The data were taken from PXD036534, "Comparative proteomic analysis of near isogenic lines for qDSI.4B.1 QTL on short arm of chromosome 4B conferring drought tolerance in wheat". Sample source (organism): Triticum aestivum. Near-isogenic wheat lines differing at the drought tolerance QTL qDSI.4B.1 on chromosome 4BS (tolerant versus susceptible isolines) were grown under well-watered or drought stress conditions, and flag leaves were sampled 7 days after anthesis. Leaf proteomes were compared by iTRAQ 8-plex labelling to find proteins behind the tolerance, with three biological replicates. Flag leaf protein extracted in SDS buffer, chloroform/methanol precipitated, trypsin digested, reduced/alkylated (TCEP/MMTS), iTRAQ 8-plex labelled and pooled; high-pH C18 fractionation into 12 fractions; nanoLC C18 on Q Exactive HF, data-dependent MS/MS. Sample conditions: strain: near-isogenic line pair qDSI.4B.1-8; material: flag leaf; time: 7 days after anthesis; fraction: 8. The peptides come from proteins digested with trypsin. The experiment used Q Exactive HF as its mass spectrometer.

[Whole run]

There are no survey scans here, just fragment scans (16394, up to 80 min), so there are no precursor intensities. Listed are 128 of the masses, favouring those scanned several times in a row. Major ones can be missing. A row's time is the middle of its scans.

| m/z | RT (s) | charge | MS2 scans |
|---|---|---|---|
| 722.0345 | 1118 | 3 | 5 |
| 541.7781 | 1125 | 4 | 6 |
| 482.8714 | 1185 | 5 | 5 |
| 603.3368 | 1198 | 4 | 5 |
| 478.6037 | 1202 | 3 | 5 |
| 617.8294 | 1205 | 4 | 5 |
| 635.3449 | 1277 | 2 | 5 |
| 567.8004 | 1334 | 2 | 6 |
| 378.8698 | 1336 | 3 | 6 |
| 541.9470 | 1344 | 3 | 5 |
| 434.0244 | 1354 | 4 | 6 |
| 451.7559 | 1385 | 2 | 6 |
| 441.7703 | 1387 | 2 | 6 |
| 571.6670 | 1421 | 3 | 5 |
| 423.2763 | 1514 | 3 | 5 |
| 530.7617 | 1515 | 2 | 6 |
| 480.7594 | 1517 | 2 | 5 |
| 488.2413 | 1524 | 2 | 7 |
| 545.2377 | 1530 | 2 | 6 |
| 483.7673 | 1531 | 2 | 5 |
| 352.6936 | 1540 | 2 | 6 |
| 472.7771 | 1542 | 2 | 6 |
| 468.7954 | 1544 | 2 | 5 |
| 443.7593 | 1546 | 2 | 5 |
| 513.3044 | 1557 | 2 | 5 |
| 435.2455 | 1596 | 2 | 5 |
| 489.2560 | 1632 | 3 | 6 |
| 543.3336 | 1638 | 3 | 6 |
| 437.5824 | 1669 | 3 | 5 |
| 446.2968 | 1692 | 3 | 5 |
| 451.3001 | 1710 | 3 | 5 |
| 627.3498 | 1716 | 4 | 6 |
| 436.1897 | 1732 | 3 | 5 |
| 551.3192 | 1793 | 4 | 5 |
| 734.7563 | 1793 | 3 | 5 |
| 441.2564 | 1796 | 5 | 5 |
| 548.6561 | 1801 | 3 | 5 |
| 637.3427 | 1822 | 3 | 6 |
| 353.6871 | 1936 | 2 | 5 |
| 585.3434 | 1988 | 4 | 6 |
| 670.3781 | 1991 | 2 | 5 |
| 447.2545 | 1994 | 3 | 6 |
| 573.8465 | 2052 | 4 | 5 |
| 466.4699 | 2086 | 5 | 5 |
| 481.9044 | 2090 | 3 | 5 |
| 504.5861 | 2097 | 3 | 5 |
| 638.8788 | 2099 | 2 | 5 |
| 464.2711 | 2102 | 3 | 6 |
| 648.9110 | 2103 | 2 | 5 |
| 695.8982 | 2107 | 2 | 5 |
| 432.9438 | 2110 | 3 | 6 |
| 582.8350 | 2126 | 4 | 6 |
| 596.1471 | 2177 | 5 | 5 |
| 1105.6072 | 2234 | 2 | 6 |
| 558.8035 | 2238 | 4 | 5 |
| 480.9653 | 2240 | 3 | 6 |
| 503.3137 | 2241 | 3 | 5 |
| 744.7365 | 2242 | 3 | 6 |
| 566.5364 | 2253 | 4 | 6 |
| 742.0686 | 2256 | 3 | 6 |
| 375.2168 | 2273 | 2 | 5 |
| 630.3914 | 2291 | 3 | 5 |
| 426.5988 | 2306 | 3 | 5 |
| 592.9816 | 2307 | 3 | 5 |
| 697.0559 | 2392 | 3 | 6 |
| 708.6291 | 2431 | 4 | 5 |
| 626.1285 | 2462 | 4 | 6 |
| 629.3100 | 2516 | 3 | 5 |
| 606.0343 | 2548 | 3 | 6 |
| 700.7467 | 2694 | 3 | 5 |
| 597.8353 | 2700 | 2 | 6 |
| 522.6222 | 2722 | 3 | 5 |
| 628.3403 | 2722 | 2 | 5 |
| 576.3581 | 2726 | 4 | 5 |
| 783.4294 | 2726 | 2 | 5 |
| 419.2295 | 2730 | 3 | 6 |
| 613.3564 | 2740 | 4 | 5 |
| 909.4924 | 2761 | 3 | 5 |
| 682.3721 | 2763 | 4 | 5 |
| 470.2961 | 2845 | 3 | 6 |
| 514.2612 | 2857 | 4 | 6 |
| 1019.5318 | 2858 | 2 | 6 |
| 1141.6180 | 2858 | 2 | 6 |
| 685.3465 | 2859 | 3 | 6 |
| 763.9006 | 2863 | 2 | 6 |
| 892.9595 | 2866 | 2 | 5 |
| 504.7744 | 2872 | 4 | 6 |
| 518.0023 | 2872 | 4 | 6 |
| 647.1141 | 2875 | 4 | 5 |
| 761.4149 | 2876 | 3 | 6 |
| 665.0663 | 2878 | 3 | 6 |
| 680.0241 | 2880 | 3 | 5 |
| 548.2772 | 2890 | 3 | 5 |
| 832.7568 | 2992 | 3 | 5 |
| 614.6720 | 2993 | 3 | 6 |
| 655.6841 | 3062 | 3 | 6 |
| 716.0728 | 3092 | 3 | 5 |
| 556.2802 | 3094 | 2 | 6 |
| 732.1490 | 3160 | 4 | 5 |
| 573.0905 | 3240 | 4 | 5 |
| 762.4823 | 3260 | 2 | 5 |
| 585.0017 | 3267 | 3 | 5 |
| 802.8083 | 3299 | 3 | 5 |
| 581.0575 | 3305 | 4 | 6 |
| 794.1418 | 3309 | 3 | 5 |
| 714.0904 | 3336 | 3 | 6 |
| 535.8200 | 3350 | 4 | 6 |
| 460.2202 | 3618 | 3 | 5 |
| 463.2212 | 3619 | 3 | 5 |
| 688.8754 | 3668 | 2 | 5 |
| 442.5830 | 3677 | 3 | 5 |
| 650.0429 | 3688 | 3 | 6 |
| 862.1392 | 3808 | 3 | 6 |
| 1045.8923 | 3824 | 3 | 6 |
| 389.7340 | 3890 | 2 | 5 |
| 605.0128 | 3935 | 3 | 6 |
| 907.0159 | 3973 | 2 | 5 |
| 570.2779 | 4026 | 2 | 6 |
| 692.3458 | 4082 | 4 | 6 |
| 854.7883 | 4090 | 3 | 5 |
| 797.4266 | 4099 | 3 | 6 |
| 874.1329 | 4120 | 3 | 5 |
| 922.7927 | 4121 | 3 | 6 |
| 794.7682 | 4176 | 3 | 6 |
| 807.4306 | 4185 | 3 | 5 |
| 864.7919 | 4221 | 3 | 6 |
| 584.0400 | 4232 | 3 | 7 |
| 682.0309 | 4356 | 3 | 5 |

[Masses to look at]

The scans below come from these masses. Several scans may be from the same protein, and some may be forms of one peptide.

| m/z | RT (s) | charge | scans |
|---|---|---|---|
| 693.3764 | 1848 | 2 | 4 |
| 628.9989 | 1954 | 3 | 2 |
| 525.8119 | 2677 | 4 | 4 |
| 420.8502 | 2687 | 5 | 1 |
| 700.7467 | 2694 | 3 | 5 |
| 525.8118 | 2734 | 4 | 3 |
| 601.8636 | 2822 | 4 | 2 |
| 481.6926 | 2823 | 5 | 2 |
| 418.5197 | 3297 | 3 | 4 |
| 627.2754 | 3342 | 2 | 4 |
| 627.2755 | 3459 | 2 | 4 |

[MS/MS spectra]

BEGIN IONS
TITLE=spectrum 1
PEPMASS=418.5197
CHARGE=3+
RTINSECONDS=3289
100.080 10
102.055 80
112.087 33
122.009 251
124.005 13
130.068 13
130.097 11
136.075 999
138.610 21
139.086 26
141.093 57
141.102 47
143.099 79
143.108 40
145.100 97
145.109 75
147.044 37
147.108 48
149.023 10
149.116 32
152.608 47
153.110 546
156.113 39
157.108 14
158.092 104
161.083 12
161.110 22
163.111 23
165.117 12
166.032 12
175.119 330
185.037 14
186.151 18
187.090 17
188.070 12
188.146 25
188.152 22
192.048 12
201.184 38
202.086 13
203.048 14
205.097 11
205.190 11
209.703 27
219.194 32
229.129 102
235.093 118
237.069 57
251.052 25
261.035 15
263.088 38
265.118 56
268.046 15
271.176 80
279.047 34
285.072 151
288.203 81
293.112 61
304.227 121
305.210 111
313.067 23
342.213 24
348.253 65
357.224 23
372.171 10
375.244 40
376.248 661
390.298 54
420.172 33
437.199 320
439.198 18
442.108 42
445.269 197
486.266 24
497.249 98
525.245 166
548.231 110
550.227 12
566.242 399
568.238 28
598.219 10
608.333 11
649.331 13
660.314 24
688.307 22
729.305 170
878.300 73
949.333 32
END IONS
Annotated peaks: y1 +R = 175.119; y2 +L = 288.203; y3 +C(mmts) = 437.199; y4 +E = 566.242; y5 +Y = 729.305; y6 +C(mmts) = 878.300; b1 +(itraq8)-A = 376.248; b2 +C(mmts) = 525.245; b3 +Y = 688.307; y1-18 = 157.108; y1-17 = 158.092; y2-17 = 271.176; y3-17 = 420.172; y4-18 = 548.231; a1 = 348.253; a2 = 497.249; a3 = 660.314; C(mmts)L-28 internal = 235.093; EC(mmts)-28 internal = 251.052; EC(mmts)-18 internal = 261.035; C(mmts)L internal = 263.088; YE-28 internal = 265.118; EC(mmts) internal = 279.047; C(mmts)Y-28 internal = 285.072; YE internal = 293.112; C(mmts)Y internal = 313.067; C(mmts)YE internal = 442.108; imm. E = 102.055; imm. R-17 = 112.087; imm. Y = 136.075; whole tag = 305.210
Peptide candidates:
1) (itraq8)-AC(mmts)YEC(mmts)LR, almost certain, 99%

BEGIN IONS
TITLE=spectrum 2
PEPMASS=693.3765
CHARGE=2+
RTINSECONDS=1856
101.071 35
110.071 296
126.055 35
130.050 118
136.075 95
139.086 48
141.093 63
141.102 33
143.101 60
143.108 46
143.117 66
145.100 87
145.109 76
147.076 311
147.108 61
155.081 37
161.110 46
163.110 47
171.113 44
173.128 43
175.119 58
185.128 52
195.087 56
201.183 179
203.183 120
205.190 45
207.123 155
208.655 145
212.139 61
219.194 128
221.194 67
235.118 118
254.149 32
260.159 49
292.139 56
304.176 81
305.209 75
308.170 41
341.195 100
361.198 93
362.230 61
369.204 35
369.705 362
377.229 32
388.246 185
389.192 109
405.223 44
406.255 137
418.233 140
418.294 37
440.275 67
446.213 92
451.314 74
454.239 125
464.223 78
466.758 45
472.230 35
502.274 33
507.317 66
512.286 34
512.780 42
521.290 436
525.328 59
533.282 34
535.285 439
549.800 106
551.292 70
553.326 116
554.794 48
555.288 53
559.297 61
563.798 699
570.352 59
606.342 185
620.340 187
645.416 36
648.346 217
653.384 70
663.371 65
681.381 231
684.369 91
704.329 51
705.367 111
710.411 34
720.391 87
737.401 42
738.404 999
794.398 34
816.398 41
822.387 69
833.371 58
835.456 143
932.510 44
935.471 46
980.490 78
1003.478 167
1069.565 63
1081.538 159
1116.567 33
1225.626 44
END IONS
Annotated peaks: y1 +Q = 147.076; y2 +I = 260.159; y4 +HG = 454.239; y5 +P = 551.292; y6 +P = 648.346; y7 +G = 705.367; y9 +FQ = 980.490; b1 +(itraq8)-T = 406.255; b2 +F = 553.326; b3 +Q = 681.381; b4 +G = 738.404; b5 +P = 835.456; b6 +P = 932.510; b7 +H = 1069.565; b7(2+) = 535.285; b8(2+) +G = 563.798; b9(2+) +I = 620.340; y1-17 = 130.050; y8-17 = 816.398; b3-18 = 663.371; b4-18 = 720.391; b8-18(2+) = 554.794; b8-17(2+) = 555.288; a2 = 525.328; a3 = 653.384; a4 = 710.411; p-18(2+) = 684.369; GI-28 internal = 143.117; GP internal = 155.081; GI internal = 171.113; HG internal = 195.087; PH-28 internal = 207.123; PH internal = 235.118; PHG internal = 292.139; HGI internal = 308.170; GPPH internal = 389.192; PHGI internal = 405.223; PPHGI internal = 502.274; imm. Q = 101.071; imm. H = 110.071; whole tag = 305.209
Peptide candidates:
1) (itraq8)-TFQGPPHGIQ, almost certain, 99%

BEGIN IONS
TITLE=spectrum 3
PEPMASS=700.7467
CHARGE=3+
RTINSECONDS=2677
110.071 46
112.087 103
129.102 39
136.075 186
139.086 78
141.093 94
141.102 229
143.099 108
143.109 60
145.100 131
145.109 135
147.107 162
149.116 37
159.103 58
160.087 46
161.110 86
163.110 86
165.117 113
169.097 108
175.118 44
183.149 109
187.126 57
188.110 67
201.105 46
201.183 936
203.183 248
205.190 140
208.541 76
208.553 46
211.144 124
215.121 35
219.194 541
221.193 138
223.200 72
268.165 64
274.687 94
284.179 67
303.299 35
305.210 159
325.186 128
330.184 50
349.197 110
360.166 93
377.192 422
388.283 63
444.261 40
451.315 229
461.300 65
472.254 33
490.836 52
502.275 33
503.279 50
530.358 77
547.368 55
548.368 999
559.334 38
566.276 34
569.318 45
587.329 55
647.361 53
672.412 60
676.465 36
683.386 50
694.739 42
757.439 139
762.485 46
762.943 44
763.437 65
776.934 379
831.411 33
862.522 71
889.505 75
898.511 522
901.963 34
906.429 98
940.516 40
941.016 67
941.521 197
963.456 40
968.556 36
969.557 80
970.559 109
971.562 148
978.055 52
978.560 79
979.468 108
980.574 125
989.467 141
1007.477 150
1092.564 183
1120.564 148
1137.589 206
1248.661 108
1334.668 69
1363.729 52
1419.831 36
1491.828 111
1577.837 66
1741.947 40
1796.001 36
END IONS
Annotated peaks: y1 +K(itraq8) = 451.315; y2 +P = 548.368; y2(2+) = 274.687; y3(2+) +K(itraq8) = 490.836; y6(2+) +C(mmts)TI = 672.412; y10(2+) = 862.522; b3 +YGR = 377.192; b5 +PL = 587.329; b7 +LG = 757.439; b8 +C(mmts) = 906.429; b9 +T = 1007.477; b10 +I = 1120.564; b11(2+) +K(itraq8) = 776.934; y2-18 = 530.358; b3-17 = 360.166; b5-18 = 569.318; b6-17 = 683.386; b9-18 = 989.467; a3 = 349.197; a5 = 559.334; a10 = 1092.564; p-18(3+) = 694.739; imm. R-17 = 112.087; imm. Y = 136.075; whole tag = 305.210
Peptide candidates:
1) YGRPLLGC(mmts)TIK(itraq8)PK(itraq8), almost certain, 99%

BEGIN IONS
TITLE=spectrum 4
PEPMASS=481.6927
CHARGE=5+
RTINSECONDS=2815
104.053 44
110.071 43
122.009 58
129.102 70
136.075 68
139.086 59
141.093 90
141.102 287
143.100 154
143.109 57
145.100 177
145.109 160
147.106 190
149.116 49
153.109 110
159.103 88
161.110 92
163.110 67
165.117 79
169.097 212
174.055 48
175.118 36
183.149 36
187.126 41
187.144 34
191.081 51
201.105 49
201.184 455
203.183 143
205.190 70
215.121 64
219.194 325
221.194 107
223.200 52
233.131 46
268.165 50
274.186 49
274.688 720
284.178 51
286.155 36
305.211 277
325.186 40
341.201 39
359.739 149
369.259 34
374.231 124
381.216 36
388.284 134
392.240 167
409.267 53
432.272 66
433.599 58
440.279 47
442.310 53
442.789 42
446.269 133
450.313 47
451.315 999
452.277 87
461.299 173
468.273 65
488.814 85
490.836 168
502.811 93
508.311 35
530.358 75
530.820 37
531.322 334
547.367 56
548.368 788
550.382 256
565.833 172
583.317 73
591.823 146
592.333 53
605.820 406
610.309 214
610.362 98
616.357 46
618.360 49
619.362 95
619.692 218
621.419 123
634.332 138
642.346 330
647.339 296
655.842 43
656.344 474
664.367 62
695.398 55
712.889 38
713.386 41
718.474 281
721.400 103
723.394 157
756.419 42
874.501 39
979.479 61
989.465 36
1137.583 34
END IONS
Compared with scan 3, the neutral mass is about 304.21 Da heavier. Shared peaks include scan 3's y1, y2, y2(2+) and y3(2+).
Annotated peaks: y1 +K(itraq8) = 451.315; y2 +P = 548.368; y2(2+) = 274.688; y3(2+) +K(itraq8) = 490.836; b1 +(itraq8)-Y = 468.273; b3(2+) +GR = 341.201; b5(2+) +PL = 446.269; b6(2+) +L = 502.811; b7(2+) +G = 531.322; b8(2+) +C(mmts) = 605.820; b9(2+) +T = 656.344; b10(2+) +I = 712.889; b11(3+) +K(itraq8) = 619.692; y2-18 = 530.358; b3-17 = 664.367; b4-17(2+) = 381.216; b5-17 = 874.501; b9-18(2+) = 647.339; a1 = 440.279; imm. Y = 136.075; whole tag = 305.211; b10(2+) 13C = 713.386
Peptide candidates:
1) (itraq8)-YGRPLLGC(mmts)TIK(itraq8)PK(itraq8), almost certain, 99%

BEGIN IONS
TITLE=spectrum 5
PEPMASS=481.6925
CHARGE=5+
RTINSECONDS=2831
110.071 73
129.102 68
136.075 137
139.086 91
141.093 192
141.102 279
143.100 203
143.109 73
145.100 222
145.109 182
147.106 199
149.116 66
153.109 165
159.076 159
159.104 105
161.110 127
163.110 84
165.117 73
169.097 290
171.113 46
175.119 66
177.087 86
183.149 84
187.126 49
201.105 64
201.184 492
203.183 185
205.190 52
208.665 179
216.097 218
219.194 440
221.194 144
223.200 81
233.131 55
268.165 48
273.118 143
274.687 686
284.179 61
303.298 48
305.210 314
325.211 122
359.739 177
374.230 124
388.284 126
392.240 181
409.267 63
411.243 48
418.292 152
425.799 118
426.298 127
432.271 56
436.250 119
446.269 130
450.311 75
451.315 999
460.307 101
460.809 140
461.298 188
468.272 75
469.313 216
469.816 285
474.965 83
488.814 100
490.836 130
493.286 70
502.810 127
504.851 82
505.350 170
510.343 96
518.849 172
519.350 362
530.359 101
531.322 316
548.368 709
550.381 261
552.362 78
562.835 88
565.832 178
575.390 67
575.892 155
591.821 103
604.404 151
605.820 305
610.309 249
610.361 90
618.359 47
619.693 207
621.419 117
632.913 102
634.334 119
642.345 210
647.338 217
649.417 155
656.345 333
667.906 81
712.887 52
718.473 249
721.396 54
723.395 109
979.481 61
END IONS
The same precursor as scan 4 and at about the same time. Shared peaks include that scan's b8(2+), b9(2+), b10(2+), b11(3+), y1, y2, y2(2+) and y3(2+).
Annotated peaks: y1 +K(itraq8) = 451.315; y2 +P = 548.368; y2(2+) = 274.687; y3(2+) +K(itraq8) = 490.836; b1 +(itraq8)-Y = 468.272; b5(2+) = 446.269; b6(2+) +L = 502.810; b7(2+) +G = 531.322; b8(2+) +C(mmts) = 605.820; b9(2+) +T = 656.345; b10(2+) +I = 712.887; b11(3+) +K(itraq8) = 619.693; y2-18 = 530.359; b9-18(2+) = 647.338; imm. Y = 136.075; whole tag = 305.210
Peptide candidates:
1) (itraq8)-YGRPLLGC(mmts)TIK(itraq8)PK(itraq8), almost certain, 99%

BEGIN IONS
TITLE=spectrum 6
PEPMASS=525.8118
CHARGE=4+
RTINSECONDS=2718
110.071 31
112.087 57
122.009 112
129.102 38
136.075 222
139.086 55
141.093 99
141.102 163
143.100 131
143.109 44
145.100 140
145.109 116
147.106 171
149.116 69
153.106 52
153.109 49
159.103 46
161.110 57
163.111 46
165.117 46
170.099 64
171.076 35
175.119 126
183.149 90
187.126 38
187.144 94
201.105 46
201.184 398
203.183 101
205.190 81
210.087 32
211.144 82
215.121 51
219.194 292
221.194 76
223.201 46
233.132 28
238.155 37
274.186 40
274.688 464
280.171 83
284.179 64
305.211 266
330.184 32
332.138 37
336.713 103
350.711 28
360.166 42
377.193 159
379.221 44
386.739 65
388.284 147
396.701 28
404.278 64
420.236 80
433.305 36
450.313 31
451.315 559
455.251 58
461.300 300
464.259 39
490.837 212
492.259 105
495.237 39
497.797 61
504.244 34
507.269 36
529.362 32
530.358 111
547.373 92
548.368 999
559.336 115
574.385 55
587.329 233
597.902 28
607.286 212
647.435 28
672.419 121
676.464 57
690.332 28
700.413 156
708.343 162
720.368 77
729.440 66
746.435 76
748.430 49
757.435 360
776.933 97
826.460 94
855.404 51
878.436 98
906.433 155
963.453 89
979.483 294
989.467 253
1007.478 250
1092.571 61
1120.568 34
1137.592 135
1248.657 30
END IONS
The same neutral mass as scan 3, in a different charge state. The peaks in common include that scan's b8, b9, b10, b11(2+), y1, y2, y2(2+) and y3(2+).
Annotated peaks: y1 +K(itraq8) = 451.315; y2 +P = 548.368; y2(2+) = 274.688; y3(2+) +K(itraq8) = 490.837; y4(2+) +I = 547.373; y5(2+) +T = 597.902; b3 +YGR = 377.193; b5 +PL = 587.329; b6 +L = 700.413; b6(2+) = 350.711; b7 +G = 757.435; b7(2+) = 379.221; b8 +C(mmts) = 906.433; b9 +T = 1007.478; b9(2+) = 504.244; b10 +I = 1120.568; b11(2+) +K(itraq8) = 776.933; y1-18 = 433.305; y2-18 = 530.358; b3-17 = 360.166; b9-18 = 989.467; b9-18(2+) = 495.237; a5 = 559.336; a6 = 672.419; a7 = 729.440; a8 = 878.436; a9 = 979.483; a10 = 1092.571; TIK(itraq8) internal = 647.435; imm. R-17 = 112.087; imm. Y = 136.075; whole tag = 305.211
Peptide candidates:
1) YGRPLLGC(mmts)TIK(itraq8)PK(itraq8), almost certain, 99%

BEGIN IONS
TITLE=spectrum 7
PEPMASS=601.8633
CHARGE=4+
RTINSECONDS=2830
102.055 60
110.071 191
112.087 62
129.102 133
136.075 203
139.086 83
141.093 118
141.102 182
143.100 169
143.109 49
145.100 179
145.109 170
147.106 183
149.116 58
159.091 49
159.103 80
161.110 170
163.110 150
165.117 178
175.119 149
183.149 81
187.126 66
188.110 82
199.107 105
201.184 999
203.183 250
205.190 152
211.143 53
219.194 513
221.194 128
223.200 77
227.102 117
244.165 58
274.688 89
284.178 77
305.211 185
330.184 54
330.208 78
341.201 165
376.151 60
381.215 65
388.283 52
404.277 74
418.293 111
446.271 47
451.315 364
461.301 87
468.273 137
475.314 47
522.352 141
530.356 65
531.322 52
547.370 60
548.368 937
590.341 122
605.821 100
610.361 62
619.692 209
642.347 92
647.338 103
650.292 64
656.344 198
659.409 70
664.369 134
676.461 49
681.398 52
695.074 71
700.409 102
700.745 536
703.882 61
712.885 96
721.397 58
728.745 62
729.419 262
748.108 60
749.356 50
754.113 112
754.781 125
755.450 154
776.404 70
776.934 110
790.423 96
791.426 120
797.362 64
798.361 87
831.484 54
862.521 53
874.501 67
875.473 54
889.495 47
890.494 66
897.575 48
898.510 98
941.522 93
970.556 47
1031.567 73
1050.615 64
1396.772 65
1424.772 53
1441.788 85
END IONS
The same neutral mass as scan 5, at another charge and at about the same time. The peaks in common include that scan's b7(2+), b8(2+), b9(2+), b10(2+), b11(3+), y1, y2 and y2(2+).
Annotated peaks: y1 +K(itraq8) = 451.315; y2 +P = 548.368; y2(2+) = 274.688; y10(2+) = 862.521; b1 +(itraq8)-Y = 468.273; b3 +GR = 681.398; b3(2+) = 341.201; b5(2+) +PL = 446.271; b7(2+) +LG = 531.322; b8(2+) +C(mmts) = 605.821; b9(2+) +T = 656.344; b10 +I = 1424.772; b10(2+) = 712.885; b11(3+) +K(itraq8) = 619.692; y2-18 = 530.356; b3-17 = 664.369; b4-17(2+) = 381.215; b5-17 = 874.501; b9-18(2+) = 647.338; b10-18(2+) = 703.882; a10 = 1396.772; imm. R-17 = 112.087; imm. Y = 136.075; whole tag = 305.211
Peptide candidates:
1) (itraq8)-YGRPLLGC(mmts)TIK(itraq8)PK(itraq8), almost certain, 99%

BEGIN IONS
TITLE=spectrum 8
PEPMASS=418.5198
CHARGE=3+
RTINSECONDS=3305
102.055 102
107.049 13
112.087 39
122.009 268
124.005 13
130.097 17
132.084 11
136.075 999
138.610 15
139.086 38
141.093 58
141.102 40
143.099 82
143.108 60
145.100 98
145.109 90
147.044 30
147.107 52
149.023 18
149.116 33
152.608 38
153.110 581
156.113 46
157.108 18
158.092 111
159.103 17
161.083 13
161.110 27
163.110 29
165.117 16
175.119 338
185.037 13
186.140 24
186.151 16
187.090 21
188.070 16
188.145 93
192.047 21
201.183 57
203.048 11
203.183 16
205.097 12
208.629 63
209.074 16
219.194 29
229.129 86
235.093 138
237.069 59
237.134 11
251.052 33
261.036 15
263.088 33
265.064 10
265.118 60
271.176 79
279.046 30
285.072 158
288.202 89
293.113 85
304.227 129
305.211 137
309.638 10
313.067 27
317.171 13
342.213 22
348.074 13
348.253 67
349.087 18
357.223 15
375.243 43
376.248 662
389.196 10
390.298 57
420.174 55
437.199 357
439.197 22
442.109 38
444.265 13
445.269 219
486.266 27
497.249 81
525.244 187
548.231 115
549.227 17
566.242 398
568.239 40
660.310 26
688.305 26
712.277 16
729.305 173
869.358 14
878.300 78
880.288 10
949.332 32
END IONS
The same precursor as scan 1 and at about the same time. Shared peaks include scan 1's b2, b3, y1, y2, y3, y4, y5 and y6.
Annotated peaks: y1 +R = 175.119; y2 +L = 288.202; y3 +C(mmts) = 437.199; y4 +E = 566.242; y5 +Y = 729.305; y6 +C(mmts) = 878.300; b1 +(itraq8)-A = 376.248; b2 +C(mmts) = 525.244; b3 +Y = 688.305; y1-18 = 157.108; y1-17 = 158.092; y2-17 = 271.176; y3-17 = 420.174; y4-18 = 548.231; y5-17 = 712.277; a1 = 348.253; a2 = 497.249; a3 = 660.310; C(mmts)L-28 internal = 235.093; EC(mmts)-28 internal = 251.052; EC(mmts)-18 internal = 261.036; C(mmts)L internal = 263.088; YE-28 internal = 265.118; EC(mmts) internal = 279.046; C(mmts)Y-28 internal = 285.072; YE internal = 293.113; C(mmts)Y internal = 313.067; C(mmts)YE internal = 442.109; imm. E = 102.055; imm. R-17 = 112.087; imm. Y = 136.075; whole tag = 305.211
Peptide candidates:
1) (itraq8)-AC(mmts)YEC(mmts)LR, almost certain, 99%

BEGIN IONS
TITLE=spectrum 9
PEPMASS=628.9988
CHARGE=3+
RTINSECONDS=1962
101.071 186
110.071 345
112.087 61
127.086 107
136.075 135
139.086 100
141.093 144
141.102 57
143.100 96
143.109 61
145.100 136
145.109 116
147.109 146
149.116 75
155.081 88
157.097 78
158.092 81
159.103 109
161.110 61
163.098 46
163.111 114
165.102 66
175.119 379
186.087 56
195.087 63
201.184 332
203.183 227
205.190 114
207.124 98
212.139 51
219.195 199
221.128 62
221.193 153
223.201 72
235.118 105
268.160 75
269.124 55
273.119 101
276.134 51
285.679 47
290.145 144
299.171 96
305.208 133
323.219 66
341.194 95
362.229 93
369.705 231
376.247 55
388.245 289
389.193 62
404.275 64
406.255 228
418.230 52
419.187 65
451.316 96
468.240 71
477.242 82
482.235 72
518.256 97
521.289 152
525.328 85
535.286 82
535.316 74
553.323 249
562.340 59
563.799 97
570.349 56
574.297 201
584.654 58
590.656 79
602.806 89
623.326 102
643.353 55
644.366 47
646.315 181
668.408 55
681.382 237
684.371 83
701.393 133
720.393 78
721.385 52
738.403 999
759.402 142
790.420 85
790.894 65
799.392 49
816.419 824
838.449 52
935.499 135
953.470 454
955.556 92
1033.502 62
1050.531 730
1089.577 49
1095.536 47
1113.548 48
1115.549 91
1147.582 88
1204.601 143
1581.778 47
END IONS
Compared with scan 2, this peptide measures about 499.24 Da heavier. Shared peaks include scan 2's b1, b2, b3, b4, b7(2+) and b8(2+). Moved by the same mass: scan 2's y1 to 646.315 (y5 here), y2 to 759.402 (y6 here), y4 to 953.470 (y8 here), y5 to 1050.531 (y9 here), y6 to 1147.582 (y10 here).
Annotated peaks: y2 +RD = 290.145; y3 +E = 419.187; y4 +V = 518.256; y5 +Q = 646.315; y6 +I = 759.402; y7 +G = 816.419; y8 +H = 953.470; y8(2+) = 477.242; y9 +P = 1050.531; y10 +P = 1147.582; y10(2+) = 574.297; y11 +G = 1204.601; y11(2+) = 602.806; b1 +(itraq8)-T = 406.255; b2 +F = 553.323; b3 +Q = 681.382; b4 +G = 738.403; b7(2+) +PPH = 535.286; b8(2+) +G = 563.799; b10(2+) +IQ = 684.371; y2-17 = 273.119; y7-17 = 799.392; y8-18(2+) = 468.240; y9-17 = 1033.502; b2-18 = 535.316; b4-18 = 720.393; b4-17 = 721.385; a2 = 525.328; p-17(3+) = 623.326; GP-28 internal = 127.086; GP internal = 155.081; QG-28 internal = 158.092; QG internal = 186.087; HG internal = 195.087; PH-28 internal = 207.124; PH internal = 235.118; FQ internal = 276.134; GIQ internal = 299.171; GPPH internal = 389.193; imm. Q = 101.071; imm. H = 110.071; imm. R-17 = 112.087
Peptide candidates:
1) (itraq8)-TFQGPPHGIQVERD, almost certain, 99%

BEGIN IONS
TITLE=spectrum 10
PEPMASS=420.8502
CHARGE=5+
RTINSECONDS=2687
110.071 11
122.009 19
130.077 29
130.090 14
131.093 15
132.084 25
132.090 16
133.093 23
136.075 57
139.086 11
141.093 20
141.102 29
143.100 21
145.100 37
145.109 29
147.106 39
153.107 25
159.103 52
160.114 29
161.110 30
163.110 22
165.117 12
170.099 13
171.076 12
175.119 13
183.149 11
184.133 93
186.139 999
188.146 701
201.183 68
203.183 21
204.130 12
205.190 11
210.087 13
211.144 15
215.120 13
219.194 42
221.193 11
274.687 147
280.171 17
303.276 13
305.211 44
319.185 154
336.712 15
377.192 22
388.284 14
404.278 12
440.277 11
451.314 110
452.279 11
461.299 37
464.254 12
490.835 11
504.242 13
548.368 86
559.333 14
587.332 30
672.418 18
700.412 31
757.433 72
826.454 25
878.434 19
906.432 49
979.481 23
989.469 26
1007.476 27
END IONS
The same neutral mass as scan 6, in a different charge state. The peaks in common include that scan's b7, b8, b9, b9(2+), y1, y2, y2(2+) and y3(2+).
Annotated peaks: y1 +K(itraq8) = 451.314; y2 +P = 548.368; y2(2+) = 274.687; y3(2+) +K(itraq8) = 490.835; b3 +YGR = 377.192; b5 +PL = 587.332; b6 +L = 700.412; b7 +G = 757.433; b8 +C(mmts) = 906.432; b9 +T = 1007.476; b9(2+) = 504.242; b9-18 = 989.469; a5 = 559.333; a6 = 672.418; a8 = 878.434; a9 = 979.481; imm. Y = 136.075; whole tag = 305.211
Peptide candidates:
1) YGRPLLGC(mmts)TIK(itraq8)PK(itraq8), almost certain, 99%

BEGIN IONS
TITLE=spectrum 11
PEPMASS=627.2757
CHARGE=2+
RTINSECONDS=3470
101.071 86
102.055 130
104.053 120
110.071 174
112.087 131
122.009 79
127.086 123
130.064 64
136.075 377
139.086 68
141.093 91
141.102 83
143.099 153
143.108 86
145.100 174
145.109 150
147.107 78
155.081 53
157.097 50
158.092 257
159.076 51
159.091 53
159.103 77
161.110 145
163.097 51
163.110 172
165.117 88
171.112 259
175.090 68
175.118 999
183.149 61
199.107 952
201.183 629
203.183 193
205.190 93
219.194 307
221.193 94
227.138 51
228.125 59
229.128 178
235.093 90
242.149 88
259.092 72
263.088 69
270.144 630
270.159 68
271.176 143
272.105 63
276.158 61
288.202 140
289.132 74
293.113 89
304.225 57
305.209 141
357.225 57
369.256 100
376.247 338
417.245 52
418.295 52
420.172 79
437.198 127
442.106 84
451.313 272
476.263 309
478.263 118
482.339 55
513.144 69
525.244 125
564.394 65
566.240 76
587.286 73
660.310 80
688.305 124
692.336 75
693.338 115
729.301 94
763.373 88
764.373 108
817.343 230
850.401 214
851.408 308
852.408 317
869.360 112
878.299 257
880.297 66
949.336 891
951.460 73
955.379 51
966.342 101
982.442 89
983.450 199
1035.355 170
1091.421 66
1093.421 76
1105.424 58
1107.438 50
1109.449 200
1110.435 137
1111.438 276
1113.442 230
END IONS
Same neutral mass as scan 1, at another charge, but 3 min later. Shared peaks include that scan's b2, b3, y1, y2, y3, y4, y5 and y6.
Annotated peaks: y1 +R = 175.118; y2 +L = 288.202; y3 +C(mmts) = 437.198; y4 +E = 566.240; y5 +Y = 729.301; y6 +C(mmts) = 878.299; b1 +(itraq8)-A = 376.247; b2 +C(mmts) = 525.244; b3 +Y = 688.305; b4 +E = 817.343; b5 +C(mmts) = 966.342; y1-17 = 158.092; y2-17 = 271.176; y3-17 = 420.172; a3 = 660.310; C(mmts)YE internal = 442.106; imm. E = 102.055; imm. R-17 = 112.087; imm. Y = 136.075; whole tag = 305.209
Peptide candidates:
1) (itraq8)-AC(mmts)YEC(mmts)LR, almost certain, 99%

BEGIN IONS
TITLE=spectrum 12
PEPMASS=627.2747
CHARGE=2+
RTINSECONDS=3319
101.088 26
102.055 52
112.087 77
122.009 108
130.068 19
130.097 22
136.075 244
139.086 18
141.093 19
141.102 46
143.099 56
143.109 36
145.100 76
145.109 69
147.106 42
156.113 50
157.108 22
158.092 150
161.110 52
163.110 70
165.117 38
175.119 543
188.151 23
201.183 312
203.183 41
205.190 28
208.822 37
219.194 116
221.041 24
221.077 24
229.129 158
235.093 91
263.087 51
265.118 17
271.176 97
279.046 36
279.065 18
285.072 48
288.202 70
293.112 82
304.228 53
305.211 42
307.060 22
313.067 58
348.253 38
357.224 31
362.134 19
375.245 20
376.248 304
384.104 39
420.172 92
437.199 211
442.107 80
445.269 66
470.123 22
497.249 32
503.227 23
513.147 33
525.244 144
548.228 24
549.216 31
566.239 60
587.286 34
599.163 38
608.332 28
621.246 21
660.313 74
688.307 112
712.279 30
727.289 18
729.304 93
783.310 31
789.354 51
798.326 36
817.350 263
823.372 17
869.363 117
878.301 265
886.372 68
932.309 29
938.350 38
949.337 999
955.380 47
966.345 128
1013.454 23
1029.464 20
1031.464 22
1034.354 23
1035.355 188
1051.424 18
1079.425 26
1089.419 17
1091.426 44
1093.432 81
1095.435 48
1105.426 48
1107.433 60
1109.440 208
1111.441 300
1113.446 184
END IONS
The same precursor as scan 11, but 3 min earlier. Recurring here: scan 11's b4, b5, y1, y2, y3, y4, y5 and y6.
Annotated peaks: y1 +R = 175.119; y2 +L = 288.202; y3 +C(mmts) = 437.199; y4 +E = 566.239; y5 +Y = 729.304; y6 +C(mmts) = 878.301; b1 +(itraq8)-A = 376.248; b2 +C(mmts) = 525.244; b3 +Y = 688.307; b4 +E = 817.350; b5 +C(mmts) = 966.345; b6 +L = 1079.425; y1-18 = 157.108; y1-17 = 158.092; y2-17 = 271.176; y3-17 = 420.172; y4-18 = 548.228; y4-17 = 549.216; y5-17 = 712.279; a1 = 348.253; a2 = 497.249; a3 = 660.313; a4 = 789.354; a5 = 938.350; C(mmts)YE internal = 442.107; imm. E = 102.055; imm. R-17 = 112.087; imm. Y = 136.075; whole tag = 305.211
Peptide candidates:
1) (itraq8)-AC(mmts)YEC(mmts)LR, almost certain, 99%

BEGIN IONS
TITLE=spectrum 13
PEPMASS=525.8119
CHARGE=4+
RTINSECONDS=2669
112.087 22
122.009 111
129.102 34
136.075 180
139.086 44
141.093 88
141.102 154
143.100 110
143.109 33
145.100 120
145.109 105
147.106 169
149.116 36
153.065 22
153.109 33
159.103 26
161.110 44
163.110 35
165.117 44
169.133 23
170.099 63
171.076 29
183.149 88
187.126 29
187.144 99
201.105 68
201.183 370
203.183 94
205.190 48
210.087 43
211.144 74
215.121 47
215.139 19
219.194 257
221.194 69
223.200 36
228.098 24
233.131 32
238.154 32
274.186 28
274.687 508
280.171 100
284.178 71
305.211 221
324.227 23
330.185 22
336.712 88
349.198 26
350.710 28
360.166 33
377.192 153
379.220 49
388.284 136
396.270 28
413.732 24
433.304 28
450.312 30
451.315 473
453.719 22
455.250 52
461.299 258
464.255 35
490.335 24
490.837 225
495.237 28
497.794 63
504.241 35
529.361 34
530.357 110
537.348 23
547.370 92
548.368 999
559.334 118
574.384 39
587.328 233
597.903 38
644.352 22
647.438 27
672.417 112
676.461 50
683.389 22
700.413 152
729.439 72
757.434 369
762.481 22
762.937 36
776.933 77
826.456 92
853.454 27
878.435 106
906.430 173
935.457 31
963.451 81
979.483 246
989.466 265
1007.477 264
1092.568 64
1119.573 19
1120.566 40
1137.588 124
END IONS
The same neutral mass as scan 3, in a different charge state and at about the same time. Shared peaks include scan 3's b8, b9, b10, b11(2+), y1, y2, y2(2+) and y3(2+).
Annotated peaks: y1 +K(itraq8) = 451.315; y2 +P = 548.368; y2(2+) = 274.687; y3(2+) +K(itraq8) = 490.837; y5(2+) +TI = 597.903; b3 +YGR = 377.192; b5 +PL = 587.328; b6 +L = 700.413; b6(2+) = 350.710; b7 +G = 757.434; b7(2+) = 379.220; b8 +C(mmts) = 906.430; b8(2+) = 453.719; b9 +T = 1007.477; b9(2+) = 504.241; b10 +I = 1120.566; b11(2+) +K(itraq8) = 776.933; y1-18 = 433.304; y2-18 = 530.357; b3-17 = 360.166; b6-17 = 683.389; b9-18 = 989.466; b9-18(2+) = 495.237; a3 = 349.198; a5 = 559.334; a6 = 672.417; a7 = 729.439; a8 = 878.435; a9 = 979.483; a10 = 1092.568; PL-28 internal = 183.149; TI-28 internal = 187.144; PL internal = 211.144; TI internal = 215.139; PLL internal = 324.227; TIK(itraq8) internal = 647.438; imm. R-17 = 112.087; imm. Y = 136.075; whole tag = 305.211
Peptide candidates:
1) YGRPLLGC(mmts)TIK(itraq8)PK(itraq8), almost certain, 99%

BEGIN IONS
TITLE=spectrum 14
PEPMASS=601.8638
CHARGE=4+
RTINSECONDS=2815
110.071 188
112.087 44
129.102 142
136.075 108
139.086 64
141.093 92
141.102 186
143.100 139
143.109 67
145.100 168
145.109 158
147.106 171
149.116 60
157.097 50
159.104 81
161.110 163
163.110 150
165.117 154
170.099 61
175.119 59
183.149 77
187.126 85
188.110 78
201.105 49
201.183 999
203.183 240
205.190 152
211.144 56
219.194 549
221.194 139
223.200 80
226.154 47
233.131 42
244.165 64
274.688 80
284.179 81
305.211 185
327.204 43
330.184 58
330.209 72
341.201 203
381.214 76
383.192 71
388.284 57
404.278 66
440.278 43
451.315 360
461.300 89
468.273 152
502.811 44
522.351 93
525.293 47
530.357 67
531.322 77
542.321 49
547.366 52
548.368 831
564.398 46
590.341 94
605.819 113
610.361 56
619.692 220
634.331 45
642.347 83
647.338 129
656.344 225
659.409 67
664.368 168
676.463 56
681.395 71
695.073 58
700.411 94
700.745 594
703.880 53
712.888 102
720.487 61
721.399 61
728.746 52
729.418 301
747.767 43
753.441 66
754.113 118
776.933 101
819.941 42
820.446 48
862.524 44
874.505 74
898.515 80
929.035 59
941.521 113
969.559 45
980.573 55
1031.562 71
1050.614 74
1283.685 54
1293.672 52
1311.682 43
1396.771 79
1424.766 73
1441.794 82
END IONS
Same neutral mass as scan 5, in a different charge state and at about the same time. The peaks in common include that scan's b7(2+), b8(2+), b9(2+), b10(2+), b11(3+), y1, y2 and y2(2+).
Annotated peaks: y1 +K(itraq8) = 451.315; y2 +P = 548.368; y2(2+) = 274.688; y10(2+) = 862.524; b1 +(itraq8)-Y = 468.273; b2 +G = 525.293; b3 +R = 681.395; b3(2+) = 341.201; b6(2+) +PLL = 502.811; b7(2+) +G = 531.322; b8(2+) +C(mmts) = 605.819; b9 +T = 1311.682; b9(2+) = 656.344; b10 +I = 1424.766; b10(2+) = 712.888; b11(2+) +K(itraq8) = 929.035; b11(3+) = 619.692; y2-18 = 530.357; b3-17 = 664.368; b4-17(2+) = 381.214; b5-17 = 874.505; b9-18 = 1293.672; b9-18(2+) = 647.338; b10-18(2+) = 703.880; a1 = 440.278; a9 = 1283.685; a10 = 1396.771; imm. R-17 = 112.087; imm. Y = 136.075; whole tag = 305.211
Peptide candidates:
1) (itraq8)-YGRPLLGC(mmts)TIK(itraq8)PK(itraq8), almost certain, 99%

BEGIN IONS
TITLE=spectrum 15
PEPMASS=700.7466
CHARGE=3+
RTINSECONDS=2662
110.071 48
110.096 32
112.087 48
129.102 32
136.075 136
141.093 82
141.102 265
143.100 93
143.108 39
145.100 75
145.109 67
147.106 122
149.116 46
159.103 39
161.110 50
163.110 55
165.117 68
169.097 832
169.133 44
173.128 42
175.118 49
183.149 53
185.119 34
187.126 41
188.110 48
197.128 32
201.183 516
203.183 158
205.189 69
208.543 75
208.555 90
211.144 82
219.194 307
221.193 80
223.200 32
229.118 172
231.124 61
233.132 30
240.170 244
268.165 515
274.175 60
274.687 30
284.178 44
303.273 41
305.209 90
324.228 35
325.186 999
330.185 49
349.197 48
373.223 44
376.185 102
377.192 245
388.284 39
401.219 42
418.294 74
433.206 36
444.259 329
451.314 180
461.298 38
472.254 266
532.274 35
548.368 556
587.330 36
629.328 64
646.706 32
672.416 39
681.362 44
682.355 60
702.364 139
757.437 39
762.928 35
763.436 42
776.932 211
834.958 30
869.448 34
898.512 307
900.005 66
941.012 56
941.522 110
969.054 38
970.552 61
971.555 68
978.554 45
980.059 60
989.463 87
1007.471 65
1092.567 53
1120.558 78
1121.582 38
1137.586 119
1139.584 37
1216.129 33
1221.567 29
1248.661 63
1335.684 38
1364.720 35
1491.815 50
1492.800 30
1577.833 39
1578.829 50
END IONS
The same neutral mass as scan 6, in a different charge state. The peaks in common include that scan's b5, b7, b9, b10, b11(2+), y1, y2 and y2(2+).
Annotated peaks: y1 +K(itraq8) = 451.314; y2 +P = 548.368; y2(2+) = 274.687; b3 +YGR = 377.192; b5 +PL = 587.330; b7 +LG = 757.437; b9 +C(mmts)T = 1007.471; b10 +I = 1120.558; b11(2+) +K(itraq8) = 776.932; b4-17(2+) = 229.118; b9-18 = 989.463; a3 = 349.197; a10 = 1092.567; imm. R-17 = 112.087; imm. Y = 136.075; whole tag = 305.209
Peptide candidates:
1) YGRPLLGC(mmts)TIK(itraq8)PK(itraq8), almost certain, 99%

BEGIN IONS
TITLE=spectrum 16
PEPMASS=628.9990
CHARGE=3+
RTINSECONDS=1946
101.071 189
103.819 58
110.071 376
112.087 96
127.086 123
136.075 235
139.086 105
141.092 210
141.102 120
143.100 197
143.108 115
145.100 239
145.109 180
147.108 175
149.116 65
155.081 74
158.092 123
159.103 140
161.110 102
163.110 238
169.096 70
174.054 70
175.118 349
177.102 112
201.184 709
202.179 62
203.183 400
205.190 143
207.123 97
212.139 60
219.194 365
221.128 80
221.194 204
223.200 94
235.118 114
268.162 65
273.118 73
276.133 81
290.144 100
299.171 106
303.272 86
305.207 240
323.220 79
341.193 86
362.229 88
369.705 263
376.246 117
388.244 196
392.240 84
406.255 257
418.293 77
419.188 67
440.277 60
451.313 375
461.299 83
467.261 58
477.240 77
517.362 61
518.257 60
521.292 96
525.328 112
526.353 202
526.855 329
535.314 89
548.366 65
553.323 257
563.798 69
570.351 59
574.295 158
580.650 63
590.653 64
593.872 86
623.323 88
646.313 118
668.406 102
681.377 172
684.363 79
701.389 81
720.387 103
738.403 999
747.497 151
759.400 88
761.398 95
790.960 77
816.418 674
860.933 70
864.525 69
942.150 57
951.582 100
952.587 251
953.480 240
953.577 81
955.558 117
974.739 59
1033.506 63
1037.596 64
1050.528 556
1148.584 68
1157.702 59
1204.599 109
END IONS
Same precursor as scan 9 and at about the same time. Shared peaks include that scan's y5, y6, y7, y8, y8(2+), y9, y10(2+) and y11.
Annotated peaks: y2 +RD = 290.144; y3 +E = 419.188; y4 +V = 518.257; y5 +Q = 646.313; y6 +I = 759.400; y7 +G = 816.418; y8 +H = 953.480; y8(2+) = 477.240; y9 +P = 1050.528; y10(2+) +P = 574.295; y11 +G = 1204.599; b1 +(itraq8)-T = 406.255; b2 +F = 553.323; b3 +Q = 681.377; b4 +G = 738.403; b8(2+) = 563.798; b10(2+) +IQ = 684.363; y2-17 = 273.118; y9-17 = 1033.506; b2-18 = 535.314; b4-18 = 720.387; a2 = 525.328; p-17(3+) = 623.323; GIQ internal = 299.171; imm. Q = 101.071; imm. H = 110.071; imm. R-17 = 112.087
Peptide candidates:
1) (itraq8)-TFQGPPHGIQVERD, almost certain, 99%

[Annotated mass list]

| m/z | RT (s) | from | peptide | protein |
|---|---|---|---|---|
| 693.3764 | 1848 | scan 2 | (itraq8)-TFQGPPHGIQ | rbcL |
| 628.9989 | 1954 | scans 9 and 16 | (itraq8)-TFQGPPHGIQVERD | rbcL |
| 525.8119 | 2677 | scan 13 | YGRPLLGC(mmts)TIK(itraq8)PK(itraq8) | rbcL |
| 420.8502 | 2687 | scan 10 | YGRPLLGC(mmts)TIK(itraq8)PK(itraq8) | rbcL |
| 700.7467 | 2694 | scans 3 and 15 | YGRPLLGC(mmts)TIK(itraq8)PK(itraq8) | rbcL |
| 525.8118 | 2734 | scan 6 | YGRPLLGC(mmts)TIK(itraq8)PK(itraq8) | rbcL |
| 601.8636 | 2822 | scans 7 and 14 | (itraq8)-YGRPLLGC(mmts)TIK(itraq8)PK(itraq8) | rbcL |
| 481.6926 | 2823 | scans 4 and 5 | (itraq8)-YGRPLLGC(mmts)TIK(itraq8)PK(itraq8) | rbcL |
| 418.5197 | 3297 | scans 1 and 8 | (itraq8)-AC(mmts)YEC(mmts)LR | rbcL |
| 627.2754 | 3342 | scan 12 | (itraq8)-AC(mmts)YEC(mmts)LR | rbcL |
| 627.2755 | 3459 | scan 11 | (itraq8)-AC(mmts)YEC(mmts)LR | rbcL |

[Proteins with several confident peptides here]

- Scans 1, 2, 3, 4, 5, 6, 7, 8, 9, 10, 11, 12, 13, 14, 15 and 16: 4 peptides of Ribulose bisphosphate carboxylase large chain (rbcL, P11383). These scans cover residues 147-160, 165-177 and 188-194 of its 477 residues.